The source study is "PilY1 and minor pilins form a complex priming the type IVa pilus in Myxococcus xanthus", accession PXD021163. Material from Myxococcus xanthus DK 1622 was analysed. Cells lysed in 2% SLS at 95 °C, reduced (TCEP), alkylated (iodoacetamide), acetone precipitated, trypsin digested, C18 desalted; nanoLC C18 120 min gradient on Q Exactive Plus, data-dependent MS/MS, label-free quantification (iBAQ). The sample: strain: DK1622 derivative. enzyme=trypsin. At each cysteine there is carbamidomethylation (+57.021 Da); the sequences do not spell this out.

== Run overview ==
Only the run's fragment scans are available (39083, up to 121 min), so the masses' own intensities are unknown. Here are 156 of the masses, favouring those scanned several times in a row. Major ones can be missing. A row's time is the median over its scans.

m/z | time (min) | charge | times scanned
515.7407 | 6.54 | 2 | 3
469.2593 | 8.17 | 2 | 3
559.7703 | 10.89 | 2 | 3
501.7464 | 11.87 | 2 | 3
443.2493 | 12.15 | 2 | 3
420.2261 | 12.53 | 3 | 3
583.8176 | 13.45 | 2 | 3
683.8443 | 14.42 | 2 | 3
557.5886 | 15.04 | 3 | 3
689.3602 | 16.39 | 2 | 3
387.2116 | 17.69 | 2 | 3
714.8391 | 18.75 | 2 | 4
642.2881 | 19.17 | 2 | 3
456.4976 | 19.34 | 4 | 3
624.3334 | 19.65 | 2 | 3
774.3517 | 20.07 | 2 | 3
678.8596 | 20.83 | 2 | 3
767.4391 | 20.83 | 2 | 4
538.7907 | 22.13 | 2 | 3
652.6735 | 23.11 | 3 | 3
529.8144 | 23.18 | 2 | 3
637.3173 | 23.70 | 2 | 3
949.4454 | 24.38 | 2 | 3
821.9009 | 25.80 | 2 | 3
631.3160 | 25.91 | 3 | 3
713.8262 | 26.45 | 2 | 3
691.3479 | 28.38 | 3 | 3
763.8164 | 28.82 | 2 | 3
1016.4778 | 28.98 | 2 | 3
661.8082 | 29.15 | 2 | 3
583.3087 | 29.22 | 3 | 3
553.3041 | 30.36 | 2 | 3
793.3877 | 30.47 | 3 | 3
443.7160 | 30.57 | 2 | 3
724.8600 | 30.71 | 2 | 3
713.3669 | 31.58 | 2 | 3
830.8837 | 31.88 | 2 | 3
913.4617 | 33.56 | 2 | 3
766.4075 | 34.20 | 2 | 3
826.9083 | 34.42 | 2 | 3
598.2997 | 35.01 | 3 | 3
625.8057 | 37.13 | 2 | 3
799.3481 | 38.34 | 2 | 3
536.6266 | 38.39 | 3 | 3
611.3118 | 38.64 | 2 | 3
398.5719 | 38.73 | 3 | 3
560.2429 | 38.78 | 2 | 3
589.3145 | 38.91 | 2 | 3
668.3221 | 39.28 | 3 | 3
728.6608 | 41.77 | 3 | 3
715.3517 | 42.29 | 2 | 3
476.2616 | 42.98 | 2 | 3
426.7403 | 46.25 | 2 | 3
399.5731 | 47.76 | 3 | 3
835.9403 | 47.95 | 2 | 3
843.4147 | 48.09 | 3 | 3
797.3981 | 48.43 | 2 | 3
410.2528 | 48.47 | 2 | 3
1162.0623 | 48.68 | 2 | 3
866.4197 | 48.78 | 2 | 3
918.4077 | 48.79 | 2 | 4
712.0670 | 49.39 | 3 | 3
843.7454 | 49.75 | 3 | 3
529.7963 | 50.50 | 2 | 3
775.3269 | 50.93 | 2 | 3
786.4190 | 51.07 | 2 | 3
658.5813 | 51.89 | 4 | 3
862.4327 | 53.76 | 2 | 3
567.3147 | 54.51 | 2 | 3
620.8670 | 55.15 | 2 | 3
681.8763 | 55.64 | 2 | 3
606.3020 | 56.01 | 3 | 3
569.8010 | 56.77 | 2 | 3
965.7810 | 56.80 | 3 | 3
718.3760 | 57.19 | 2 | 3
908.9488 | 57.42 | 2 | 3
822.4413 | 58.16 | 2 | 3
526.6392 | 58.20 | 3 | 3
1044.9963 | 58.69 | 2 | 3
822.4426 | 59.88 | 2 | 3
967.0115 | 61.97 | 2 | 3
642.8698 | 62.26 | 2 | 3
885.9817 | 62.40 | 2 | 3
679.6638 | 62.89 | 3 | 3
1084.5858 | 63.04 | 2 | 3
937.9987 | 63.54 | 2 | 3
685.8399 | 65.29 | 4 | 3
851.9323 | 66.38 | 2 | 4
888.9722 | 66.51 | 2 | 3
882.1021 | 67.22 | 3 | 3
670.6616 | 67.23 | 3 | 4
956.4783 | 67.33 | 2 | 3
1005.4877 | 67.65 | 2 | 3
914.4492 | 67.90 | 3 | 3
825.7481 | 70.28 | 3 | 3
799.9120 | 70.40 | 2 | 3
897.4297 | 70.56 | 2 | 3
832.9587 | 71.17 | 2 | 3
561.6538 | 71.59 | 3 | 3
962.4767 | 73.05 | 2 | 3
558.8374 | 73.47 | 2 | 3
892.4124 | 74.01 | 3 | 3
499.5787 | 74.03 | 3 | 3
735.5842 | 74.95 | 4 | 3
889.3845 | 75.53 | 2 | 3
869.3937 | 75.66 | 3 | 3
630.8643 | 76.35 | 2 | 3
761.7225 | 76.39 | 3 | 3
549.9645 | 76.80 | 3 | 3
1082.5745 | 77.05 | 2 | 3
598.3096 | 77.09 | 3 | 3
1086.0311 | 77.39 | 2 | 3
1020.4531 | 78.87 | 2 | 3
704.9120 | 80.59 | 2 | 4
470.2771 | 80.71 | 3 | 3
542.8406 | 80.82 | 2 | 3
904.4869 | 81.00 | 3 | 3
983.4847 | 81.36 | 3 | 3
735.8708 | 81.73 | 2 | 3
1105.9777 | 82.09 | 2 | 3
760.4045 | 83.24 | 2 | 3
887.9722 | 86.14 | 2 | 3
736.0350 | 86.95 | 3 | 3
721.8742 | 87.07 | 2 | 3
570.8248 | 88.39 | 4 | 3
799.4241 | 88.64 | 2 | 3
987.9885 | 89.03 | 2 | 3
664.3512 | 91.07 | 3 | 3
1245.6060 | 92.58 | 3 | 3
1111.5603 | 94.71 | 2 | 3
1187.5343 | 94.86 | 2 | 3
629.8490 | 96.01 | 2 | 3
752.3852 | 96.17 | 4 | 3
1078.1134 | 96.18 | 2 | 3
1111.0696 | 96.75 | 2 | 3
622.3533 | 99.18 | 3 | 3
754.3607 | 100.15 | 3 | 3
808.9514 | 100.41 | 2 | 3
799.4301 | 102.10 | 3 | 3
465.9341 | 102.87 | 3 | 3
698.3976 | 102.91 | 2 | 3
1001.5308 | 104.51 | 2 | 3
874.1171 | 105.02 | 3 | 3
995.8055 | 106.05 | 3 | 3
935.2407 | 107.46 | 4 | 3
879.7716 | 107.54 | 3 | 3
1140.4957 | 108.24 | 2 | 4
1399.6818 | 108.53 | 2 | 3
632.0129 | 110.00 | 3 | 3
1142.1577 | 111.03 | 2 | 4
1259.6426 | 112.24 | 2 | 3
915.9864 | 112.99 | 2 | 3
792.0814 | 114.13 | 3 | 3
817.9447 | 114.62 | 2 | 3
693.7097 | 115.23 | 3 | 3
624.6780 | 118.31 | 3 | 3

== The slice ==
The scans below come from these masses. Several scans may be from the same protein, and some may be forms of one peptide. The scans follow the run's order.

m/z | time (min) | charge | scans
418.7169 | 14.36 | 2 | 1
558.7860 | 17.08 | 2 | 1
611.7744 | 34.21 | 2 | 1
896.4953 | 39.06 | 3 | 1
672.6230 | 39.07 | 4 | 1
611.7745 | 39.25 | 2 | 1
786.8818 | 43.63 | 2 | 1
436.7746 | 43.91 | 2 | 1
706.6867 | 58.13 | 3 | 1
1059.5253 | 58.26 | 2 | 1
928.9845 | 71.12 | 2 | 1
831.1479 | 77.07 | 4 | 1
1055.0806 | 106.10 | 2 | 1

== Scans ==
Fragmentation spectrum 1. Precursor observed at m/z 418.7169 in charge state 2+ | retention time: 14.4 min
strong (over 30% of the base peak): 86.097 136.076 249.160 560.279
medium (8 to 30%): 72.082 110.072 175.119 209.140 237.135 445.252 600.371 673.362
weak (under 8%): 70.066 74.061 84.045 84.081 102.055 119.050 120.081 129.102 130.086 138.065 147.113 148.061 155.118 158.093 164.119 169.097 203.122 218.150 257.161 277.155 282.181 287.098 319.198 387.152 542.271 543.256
Annotation: 175.119 is y1 +R | 445.252 is y4 +GNV | 560.279 is y5 +D | 673.362 is y6 +I | 277.155 is b2 +YI | 158.093 is y1-NH3 | 257.161 is y2-NH3 | 542.271 is y5-H2O | 543.256 is y5-NH3 | 249.160 is a2 | 287.098 is int(DGN) | 72.082 is imm V | 86.097 is imm L/I | 136.076 is imm Y
Peptide: YIDGNVR - 0.99

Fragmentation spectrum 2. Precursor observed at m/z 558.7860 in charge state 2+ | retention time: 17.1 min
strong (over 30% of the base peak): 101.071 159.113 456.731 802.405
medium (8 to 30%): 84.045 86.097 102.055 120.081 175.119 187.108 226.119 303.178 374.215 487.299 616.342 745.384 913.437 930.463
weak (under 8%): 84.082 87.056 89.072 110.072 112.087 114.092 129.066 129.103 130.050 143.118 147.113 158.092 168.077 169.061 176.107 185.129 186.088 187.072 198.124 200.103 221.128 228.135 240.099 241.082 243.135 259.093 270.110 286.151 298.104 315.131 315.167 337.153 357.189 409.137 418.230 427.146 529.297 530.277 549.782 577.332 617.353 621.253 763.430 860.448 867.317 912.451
Annotation: 175.119 is y1 +R | 303.178 is y2 +Q | 374.215 is y3 +A | 487.299 is y4 +L | 616.342 is y5 +E | 745.384 is y6 +E | 802.405 is y7 +G | 930.463 is y8 +Q | 187.108 is b2 +SV | 315.167 is b3 +Q | 158.092 is y1-NH3 | 286.151 is y2-NH3 | 357.189 is y3-NH3 | 912.451 is y8-H2O | 913.437 is y8-NH3 | 456.731 is y8-H2O++ | 159.113 is a2 | 549.782 is p-H2O++ | 169.061 is int(GE-H2O) | 185.129 is int(LA) | 186.088 is int(QG) | 187.072 is int(GE) | 200.103 is int(AQ) | 228.135 is int(VQ) | 241.082 is int(EE-H2O) | 243.135 is int(EL) | 259.093 is int(EE) | 315.131 is int(QGE) | 84.045 is imm E-H2O | 86.097 is imm L/I | 101.071 is imm Q | 102.055 is imm E | 112.087 is imm R-NH3
Peptide: SVQGEELAQR - 0.99

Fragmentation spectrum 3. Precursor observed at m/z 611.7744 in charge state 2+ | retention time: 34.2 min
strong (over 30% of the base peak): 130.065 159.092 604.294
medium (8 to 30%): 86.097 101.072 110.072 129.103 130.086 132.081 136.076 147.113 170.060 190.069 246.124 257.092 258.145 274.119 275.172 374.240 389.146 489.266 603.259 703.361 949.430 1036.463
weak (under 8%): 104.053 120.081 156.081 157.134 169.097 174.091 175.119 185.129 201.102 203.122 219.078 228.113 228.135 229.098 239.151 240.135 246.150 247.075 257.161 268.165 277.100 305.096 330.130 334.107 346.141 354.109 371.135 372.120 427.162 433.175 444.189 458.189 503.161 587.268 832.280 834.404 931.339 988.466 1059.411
Annotation: 147.113 is y1 +K | 275.172 is y2 +Q | 374.240 is y3 +V | 489.266 is y4 +D | 604.294 is y5 +N[Deamidated] | 703.361 is y6 +V | 834.404 is y7 +M | 949.430 is y8 +D | 1036.463 is y9 +S | 274.119 is b2 +WS | 389.146 is b3 +D | 129.103 is y1-H2O | 130.086 is y1-NH3 | 257.161 is y2-H2O | 258.145 is y2-NH3 | 587.268 is y5-NH3 | 371.135 is b3-H2O | 832.280 is b7-NH3 | 1059.411 is b9-NH3 | 246.124 is a2 | 603.259 is p-NH3++ | 219.078 is int(DM-CO) | 228.135 is int(VQ) | 247.075 is int(DM) | 330.130 is int(VN[Deamidated]D) | 334.107 is int(SDM) | 346.141 is int(DMV) | 433.175 is int(SDMV) | 458.189 is int(N[Deamidated]DVQ) | 101.072 is imm Q | 104.053 is imm M | 159.092 is imm W
Peptide: WSDMVN[Deamidated]DVQK - 0.99

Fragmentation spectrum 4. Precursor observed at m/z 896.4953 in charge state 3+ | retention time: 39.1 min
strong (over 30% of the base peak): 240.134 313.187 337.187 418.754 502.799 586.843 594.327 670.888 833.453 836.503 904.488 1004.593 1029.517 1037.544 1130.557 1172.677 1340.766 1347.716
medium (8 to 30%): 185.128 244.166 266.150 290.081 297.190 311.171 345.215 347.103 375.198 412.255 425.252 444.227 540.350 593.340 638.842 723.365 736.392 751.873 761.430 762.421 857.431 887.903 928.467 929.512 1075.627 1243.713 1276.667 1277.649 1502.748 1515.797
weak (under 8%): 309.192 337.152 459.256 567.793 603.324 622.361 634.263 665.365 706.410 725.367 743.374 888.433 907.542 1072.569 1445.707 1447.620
Annotation: 244.166 is y2 +PK | 412.255 is y4 +PA | 540.350 is y5 +K | 836.503 is y8 +PAQ | 418.754 is y8++ | 907.542 is y9 +A | 1004.593 is y10 +P | 502.799 is y10++ | 1075.627 is y11 +A | 1172.677 is y12 +P | 586.843 is y12++ | 1243.713 is y13 +A | 622.361 is y13++ | 1340.766 is y14 +P | 670.888 is y14++ | 706.410 is y15++ +A | 185.128 is b2 +AL | 313.187 is b3 +Q | 444.227 is b4 +M | 1037.544 is b10 | 603.324 is b12++ +PA | 1276.667 is b13 +A | 638.842 is b13++ | 1347.716 is b14 +A | 1515.797 is b16 +PA | 297.190 is y3-H2O | 833.453 is b18-H2O++ | 240.134 is int(PAA) | 266.150 is int(PAP) | 311.171 is int(PAAA) | 337.187 is int(APAP) | 425.252 is int(PAQK) | 593.340 is int(PAPAQK) | 594.327 is int(PAKPAE)
Peptide: ALQMPAKPAEPAAAPAPAPAPAQKPAPK - 0.99

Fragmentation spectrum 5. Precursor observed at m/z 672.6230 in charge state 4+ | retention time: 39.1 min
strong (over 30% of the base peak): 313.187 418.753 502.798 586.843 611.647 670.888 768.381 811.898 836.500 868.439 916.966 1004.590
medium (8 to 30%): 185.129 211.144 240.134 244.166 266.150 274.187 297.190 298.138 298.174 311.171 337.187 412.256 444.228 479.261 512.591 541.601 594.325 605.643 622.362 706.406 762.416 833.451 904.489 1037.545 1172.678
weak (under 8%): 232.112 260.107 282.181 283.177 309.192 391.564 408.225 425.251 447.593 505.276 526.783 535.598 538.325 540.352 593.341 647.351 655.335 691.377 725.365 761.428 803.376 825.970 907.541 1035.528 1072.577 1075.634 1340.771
Same neutral mass as scan 4, in a different charge state and at about the same time. Recurring here: scan 4's y10++, y11, y12, y12++, y13++, y14, y14++ and y15++.
Annotation: 244.166 is y2 +PK | 412.256 is y4 +PA | 540.352 is y5 +K | 836.500 is y8 +PAQ | 418.753 is y8++ | 907.541 is y9 +A | 1004.590 is y10 +P | 502.798 is y10++ | 1075.634 is y11 +A | 1172.678 is y12 +P | 586.843 is y12++ | 391.564 is y12+++ | 622.362 is y13++ +A | 1340.771 is y14 +P | 670.888 is y14++ | 447.593 is y14+++ | 706.406 is y15++ +A | 825.970 is y18++ +PAA | 185.129 is b2 +AL | 313.187 is b3 +Q | 444.228 is b4 +M | 1037.545 is b10 | 297.190 is y3-H2O | 298.174 is y3-NH3 | 833.451 is b18-H2O++ | 232.112 is int(QM-CO) | 240.134 is int(PAA) | 260.107 is int(QM) | 266.150 is int(PAP) | 298.138 is int(PAE) | 311.171 is int(PAAA) | 337.187 is int(APAP) | 408.225 is int(PAAAP) | 425.251 is int(PAQK) | 479.261 is int(PAAAPA) | 505.276 is int(PAPAPA) | 593.341 is int(PAPAQK) | 594.325 is int(PAKPAE)
Peptide: ALQMPAKPAEPAAAPAPAPAPAQKPAPK - 0.99

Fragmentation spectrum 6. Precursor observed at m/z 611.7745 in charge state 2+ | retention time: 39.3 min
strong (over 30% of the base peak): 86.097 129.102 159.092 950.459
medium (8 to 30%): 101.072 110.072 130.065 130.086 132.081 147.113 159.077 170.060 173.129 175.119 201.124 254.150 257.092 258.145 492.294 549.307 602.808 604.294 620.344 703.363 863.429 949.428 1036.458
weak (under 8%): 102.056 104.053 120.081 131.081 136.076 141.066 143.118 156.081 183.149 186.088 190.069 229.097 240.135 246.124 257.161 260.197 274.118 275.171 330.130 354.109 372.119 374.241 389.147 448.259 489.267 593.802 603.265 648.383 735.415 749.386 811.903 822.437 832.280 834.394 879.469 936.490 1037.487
The same precursor as scan 3, but 5 min later. The peaks in common include scan 3's y2, y3, y4, y5, y6, y7, y8 and y9.
Annotation: 147.113 is y1 +K | 275.171 is y2 +Q | 374.241 is y3 +V | 489.267 is y4 +D | 604.294 is y5 +N[Deamidated] | 703.363 is y6 +V | 834.394 is y7 +M | 949.428 is y8 +D | 1036.458 is y9 +S | 274.118 is b2 +WS | 389.147 is b3 +D | 129.102 is y1-H2O | 130.086 is y1-NH3 | 257.161 is y2-H2O | 258.145 is y2-NH3 | 832.280 is b7-NH3 | 246.124 is a2 | 603.265 is p-NH3++ | 330.130 is int(VN[Deamidated]D) | 101.072 is imm Q | 104.053 is imm M | 159.092 is imm W
Peptide: WSDMVN[Deamidated]DVQK - 0.99

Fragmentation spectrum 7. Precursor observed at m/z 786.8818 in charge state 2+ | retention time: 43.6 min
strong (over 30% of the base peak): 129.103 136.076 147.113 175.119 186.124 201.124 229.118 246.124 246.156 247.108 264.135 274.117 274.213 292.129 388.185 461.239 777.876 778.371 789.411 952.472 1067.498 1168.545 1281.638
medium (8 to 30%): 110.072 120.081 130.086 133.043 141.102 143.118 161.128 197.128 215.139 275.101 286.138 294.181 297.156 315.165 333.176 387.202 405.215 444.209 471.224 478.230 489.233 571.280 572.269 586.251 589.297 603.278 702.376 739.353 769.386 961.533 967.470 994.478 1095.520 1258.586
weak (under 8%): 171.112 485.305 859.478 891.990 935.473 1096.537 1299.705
Annotation: 147.113 is y1 +K | 333.176 is y3 +GE | 461.239 is y4 +Q | 589.297 is y5 +Q | 702.376 is y6 +L | 789.411 is y7 +S | 952.472 is y8 +Y | 1067.498 is y9 +D | 1168.545 is y10 +T | 1281.638 is y11 +L | 292.129 is b2 +QY | 405.215 is b3 +L | 129.103 is y1-H2O | 130.086 is y1-NH3 | 315.165 is y3-H2O | 444.209 is y4-NH3 | 571.280 is y5-H2O | 572.269 is y5-NH3 | 274.117 is b2-H2O | 275.101 is b2-NH3 | 387.202 is b3-H2O | 388.185 is b3-NH3 | 489.233 is b4-NH3 | 603.278 is b5-H2O | 264.135 is a2 | 777.876 is p-H2O++ | 778.371 is p-NH3++ | 197.128 is int(LT-H2O) | 201.124 is int(SL) | 215.139 is int(LT) | 136.076 is imm Y
Peptide: QYLTDYSLQQGEK - 0.99

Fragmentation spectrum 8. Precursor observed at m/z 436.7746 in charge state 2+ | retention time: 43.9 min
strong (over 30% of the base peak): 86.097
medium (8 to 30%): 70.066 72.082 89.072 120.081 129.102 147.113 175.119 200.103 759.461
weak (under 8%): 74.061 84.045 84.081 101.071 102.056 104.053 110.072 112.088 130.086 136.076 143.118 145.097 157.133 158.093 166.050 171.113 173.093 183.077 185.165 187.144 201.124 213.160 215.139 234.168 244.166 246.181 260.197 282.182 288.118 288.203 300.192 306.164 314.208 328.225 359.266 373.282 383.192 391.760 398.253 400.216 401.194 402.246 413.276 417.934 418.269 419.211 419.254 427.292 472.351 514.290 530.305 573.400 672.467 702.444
Annotation: 147.113 is y1 +K | 246.181 is y2 +V | 359.266 is y3 +L | 472.351 is y4 +L | 573.400 is y5 +T | 702.444 is y6 +E | 759.461 is y7 +G | 171.113 is b2 +LG | 514.290 is b5 +ETL | 129.102 is y1-H2O | 130.086 is y1-NH3 | 383.192 is b4-H2O | 143.118 is a2 | 185.165 is int(LV-CO) | 187.144 is int(TL-CO) | 213.160 is int(LV) | 215.139 is int(TL) | 288.118 is int(GET) | 328.225 is int(TLL) | 427.292 is int(TLLV) | 72.082 is imm V | 74.061 is imm T | 84.045 is imm E-H2O | 84.081 is imm K-NH3 | 86.097 is imm L/I | 102.056 is imm E
Peptide: LGETLLVK - 0.99

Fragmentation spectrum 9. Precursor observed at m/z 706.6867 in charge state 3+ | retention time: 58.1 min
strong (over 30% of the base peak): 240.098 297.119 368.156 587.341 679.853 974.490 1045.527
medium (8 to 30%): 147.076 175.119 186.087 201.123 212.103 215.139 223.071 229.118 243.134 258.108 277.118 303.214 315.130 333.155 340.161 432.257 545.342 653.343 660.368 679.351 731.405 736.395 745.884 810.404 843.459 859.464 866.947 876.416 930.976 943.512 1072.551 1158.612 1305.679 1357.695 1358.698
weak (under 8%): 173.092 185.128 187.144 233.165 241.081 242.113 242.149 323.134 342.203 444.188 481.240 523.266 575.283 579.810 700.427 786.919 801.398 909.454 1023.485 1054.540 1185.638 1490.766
Annotation: 175.119 is y1 +R | 303.214 is y2 +K | 432.257 is y3 +E | 545.342 is y4 +I | 660.368 is y5 +D | 731.405 is y6 +A | 859.464 is y7 +Q | 974.490 is y8 +D | 1045.527 is y9 +A | 523.266 is y9++ | 1158.612 is y10 +L | 579.810 is y10++ | 1305.679 is y11 +F | 653.343 is y11++ | 1490.766 is y13 +GQ | 745.884 is y13++ | 810.404 is y14++ +E | 866.947 is y15++ +L | 930.976 is y17++ +GA | 258.108 is b2 +EQ | 315.130 is b3 +G | 801.398 is y14-H2O++ | 240.098 is b2-H2O | 241.081 is b2-NH3 | 297.119 is b3-H2O | 368.156 is b4-H2O | 481.240 is b5-H2O | 185.128 is int(AL) | 186.087 is int(QG) | 201.123 is int(DI-CO) | 215.139 is int(LE-CO) | 229.118 is int(DI) | 242.149 is int(GAL) | 243.134 is int(LE) | 333.155 is int(GQF)
Peptide: EQGALEGQFLADQADIEKR - 0.99

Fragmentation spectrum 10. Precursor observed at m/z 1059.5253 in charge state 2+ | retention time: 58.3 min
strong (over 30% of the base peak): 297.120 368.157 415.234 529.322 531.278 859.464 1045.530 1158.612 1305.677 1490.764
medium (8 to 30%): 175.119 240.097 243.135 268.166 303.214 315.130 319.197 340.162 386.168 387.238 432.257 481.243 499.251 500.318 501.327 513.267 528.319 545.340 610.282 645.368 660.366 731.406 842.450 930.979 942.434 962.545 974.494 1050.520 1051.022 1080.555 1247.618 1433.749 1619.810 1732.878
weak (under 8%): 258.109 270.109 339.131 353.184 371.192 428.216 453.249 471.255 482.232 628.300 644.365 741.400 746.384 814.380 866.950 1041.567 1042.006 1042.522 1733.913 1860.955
The same neutral mass as scan 9, at another charge and at about the same time. Recurring here: scan 9's y7, y8, y9, y10, y11, y13, y15++ and y17++.
Annotation: 175.119 is y1 +R | 303.214 is y2 +K | 432.257 is y3 +E | 545.340 is y4 +I | 660.366 is y5 +D | 731.406 is y6 +A | 859.464 is y7 +Q | 974.494 is y8 +D | 1045.530 is y9 +A | 1158.612 is y10 +L | 1305.677 is y11 +F | 1433.749 is y12 +Q | 1490.764 is y13 +G | 1619.810 is y14 +E | 1732.878 is y15 +L | 866.950 is y15++ | 1860.955 is y17 +GA | 930.979 is y17++ | 258.109 is b2 +EQ | 315.130 is b3 +G | 386.168 is b4 +A | 499.251 is b5 +L | 628.300 is b6 +E | 415.234 is y3-NH3 | 528.319 is y4-NH3 | 842.450 is y7-NH3 | 240.097 is b2-H2O | 297.120 is b3-H2O | 368.157 is b4-H2O | 481.243 is b5-H2O | 482.232 is b5-NH3 | 610.282 is b6-H2O | 942.434 is b9-H2O | 471.255 is a5 | 1050.520 is p-H2O++ | 1051.022 is p-NH3++ | 243.135 is int(LE) | 371.192 is int(GALE) | 428.216 is int(LEGQ)
Peptide: EQGALEGQFLADQADIEKR - 0.99

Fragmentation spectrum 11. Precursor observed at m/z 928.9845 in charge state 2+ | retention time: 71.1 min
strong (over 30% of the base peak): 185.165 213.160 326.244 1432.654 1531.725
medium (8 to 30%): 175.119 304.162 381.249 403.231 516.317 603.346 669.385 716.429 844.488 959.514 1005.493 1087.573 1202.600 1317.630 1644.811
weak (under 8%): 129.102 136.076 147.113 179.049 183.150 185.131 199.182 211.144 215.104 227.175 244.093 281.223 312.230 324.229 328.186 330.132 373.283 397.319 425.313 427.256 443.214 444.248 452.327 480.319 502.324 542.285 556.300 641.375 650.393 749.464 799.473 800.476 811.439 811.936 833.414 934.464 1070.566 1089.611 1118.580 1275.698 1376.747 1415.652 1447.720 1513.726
Annotation: 175.119 is y1 +R | 304.162 is y2 +E | 403.231 is y3 +V | 516.317 is y4 +L | 603.346 is y5 +S | 716.429 is y6 +L | 844.488 is y7 +Q | 959.514 is y8 +D | 1087.573 is y9 +Q | 1202.600 is y10 +D | 1317.630 is y11 +D | 1432.654 is y12 +D | 1531.725 is y13 +V | 1644.811 is y14 +I | 213.160 is b2 +VL | 326.244 is b3 +I | 425.313 is b4 +V | 1513.726 is y13-H2O | 185.165 is a2 | 397.319 is a4 | 199.182 is int(LI-CO) | 215.104 is int(VD) | 227.175 is int(LI) | 244.093 is int(DQ) | 328.186 is int(IVD) | 330.132 is int(VDD) | 443.214 is int(IVDD)
Peptide: VLIVDDDQDQLSLVER - 0.99
Further peaks fit a co-eluting peptide: VLVVDDVLATGGTAEATAR (2+, m/z 929.50): 312.230 is b3 | 833.414 is y9 | 934.464 is y10 | 1005.493 is y11 | 1118.580 is y12

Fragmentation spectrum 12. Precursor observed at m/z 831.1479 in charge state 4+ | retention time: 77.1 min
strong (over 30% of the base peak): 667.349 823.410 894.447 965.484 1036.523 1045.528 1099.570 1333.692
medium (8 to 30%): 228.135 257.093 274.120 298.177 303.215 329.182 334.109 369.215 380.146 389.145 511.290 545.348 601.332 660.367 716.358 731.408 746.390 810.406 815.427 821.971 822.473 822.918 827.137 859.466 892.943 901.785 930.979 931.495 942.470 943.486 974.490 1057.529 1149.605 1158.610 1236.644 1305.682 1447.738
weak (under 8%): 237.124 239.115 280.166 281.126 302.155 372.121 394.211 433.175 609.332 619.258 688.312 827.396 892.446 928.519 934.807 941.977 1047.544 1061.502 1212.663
Against scan 9, this peptide measures about 1203.52 Da heavier. The peaks in common include that scan's y6, y7, y8, y9, y10, y11, y14++ and y17++.
Annotation: 303.215 is y2 +KR | 545.348 is y4 +IE | 660.367 is y5 +D | 731.408 is y6 +A | 859.466 is y7 +Q | 974.490 is y8 +D | 1045.528 is y9 +A | 1158.610 is y10 +L | 1305.682 is y11 +F | 810.406 is y14++ +EGQ | 930.979 is y17++ +GAL | 901.785 is y24+++ | 934.807 is y25+++ +V | 274.120 is b2 +WS | 389.145 is b3 +D | 619.258 is b5 +MV | 334.109 is int(SDM) | 433.175 is int(SDMV)
Peptide: WSDMVN[Deamidated]DVQKEQGALEGQFLADQADIEKR - 0.85 / WSDMVNDVQ[Deamidated]KEQGALEGQFLADQADIEKR - 0.05 / WSDMVNDVQKEQ[Deamidated]GALEGQFLADQADIEKR - 0.05
These differ only in where the modification sits.

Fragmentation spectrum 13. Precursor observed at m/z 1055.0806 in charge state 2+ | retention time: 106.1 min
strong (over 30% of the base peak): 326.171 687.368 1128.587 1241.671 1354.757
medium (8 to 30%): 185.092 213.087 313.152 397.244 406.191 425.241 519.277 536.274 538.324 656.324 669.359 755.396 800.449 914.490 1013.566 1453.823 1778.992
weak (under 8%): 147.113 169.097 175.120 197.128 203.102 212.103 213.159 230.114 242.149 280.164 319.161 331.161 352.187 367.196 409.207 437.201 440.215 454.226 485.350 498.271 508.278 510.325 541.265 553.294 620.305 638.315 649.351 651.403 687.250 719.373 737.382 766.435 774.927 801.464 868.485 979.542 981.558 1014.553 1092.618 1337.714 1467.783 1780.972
Annotation: 147.113 is y1 +K | 319.161 is y3 +GD | 406.191 is y4 +S | 519.277 is y5 +L | 687.368 is y7 +PA | 800.449 is y8 +I | 914.490 is y9 +N | 1013.566 is y10 +V | 1128.587 is y11 +D | 1241.671 is y12 +L | 1354.757 is y13 +L | 1453.823 is y14 +V | 1778.992 is y17 +PDL | 203.102 is b2 +TT | 331.161 is b3 +Q | 656.324 is b6 +PDL | 755.396 is b7 +V | 868.485 is b8 +L | 981.558 is b9 +L | 669.359 is y7-H2O | 185.092 is b2-H2O | 313.152 is b3-H2O | 638.315 is b6-H2O | 737.382 is b7-H2O | 169.097 is int(PA) | 212.103 is int(TQ-H2O) | 213.087 is int(PD) | 213.159 is int(LV) | 230.114 is int(TQ) | 326.171 is int(PDL) | 425.241 is int(PDLV) | 454.226 is int(QPDL) | 538.324 is int(PDLVL) | 541.265 is int(PALSGD) | 651.403 is int(PDLVLL)
Peptide: TTQPDLVLLDVNIPALSGDK - 0.99

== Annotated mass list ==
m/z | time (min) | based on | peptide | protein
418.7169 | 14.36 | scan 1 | YIDGNVR | Dipeptidase (Q1CY13)
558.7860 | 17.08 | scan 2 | SVQGEELAQR | Response regulator (Q1DEC9)
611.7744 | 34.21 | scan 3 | WSDMVN[Deamidated]DVQK | Dipeptidase (Q1CY13)
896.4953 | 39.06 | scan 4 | ALQMPAKPAEPAAAPAPAPAPAQKPAPK | Dipeptidase (Q1CY13)
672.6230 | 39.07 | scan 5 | ALQMPAKPAEPAAAPAPAPAPAQKPAPK | Dipeptidase (Q1CY13)
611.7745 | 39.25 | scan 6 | WSDMVN[Deamidated]DVQK | Dipeptidase (Q1CY13)
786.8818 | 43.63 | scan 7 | QYLTDYSLQQGEK | Dipeptidase (Q1CY13)
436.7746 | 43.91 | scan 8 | LGETLLVK | Dipeptidase (Q1CY13)
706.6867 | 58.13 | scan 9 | EQGALEGQFLADQADIEKR | Dipeptidase (Q1CY13)
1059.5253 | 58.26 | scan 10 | EQGALEGQFLADQADIEKR | Dipeptidase (Q1CY13)
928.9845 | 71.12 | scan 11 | VLIVDDDQDQLSLVER | Response regulator (Q1DEC9)
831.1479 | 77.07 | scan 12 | WSDMVN[Deamidated]DVQKEQGALEGQFLADQADIEKR (site uncertain) | Dipeptidase (Q1CY13)
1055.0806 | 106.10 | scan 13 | TTQPDLVLLDVNIPALSGDK | Response regulator (Q1DEC9)

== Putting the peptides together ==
- Scans 1, 3, 4, 5, 6, 7, 8, 9, 10 and 12: 7 peptides of Dipeptidase (MXAN_6589, Q1CY13). These scans cover residues 431-459, 473-485, 493-507 and 533-560 of its 567 residues.
- Scans 2, 11 and 13: 3 peptides of Response regulator (MXAN_0726, Q1DEC9). These scans cover residues 38-53, 77-96 and 138-147 of its 165 residues.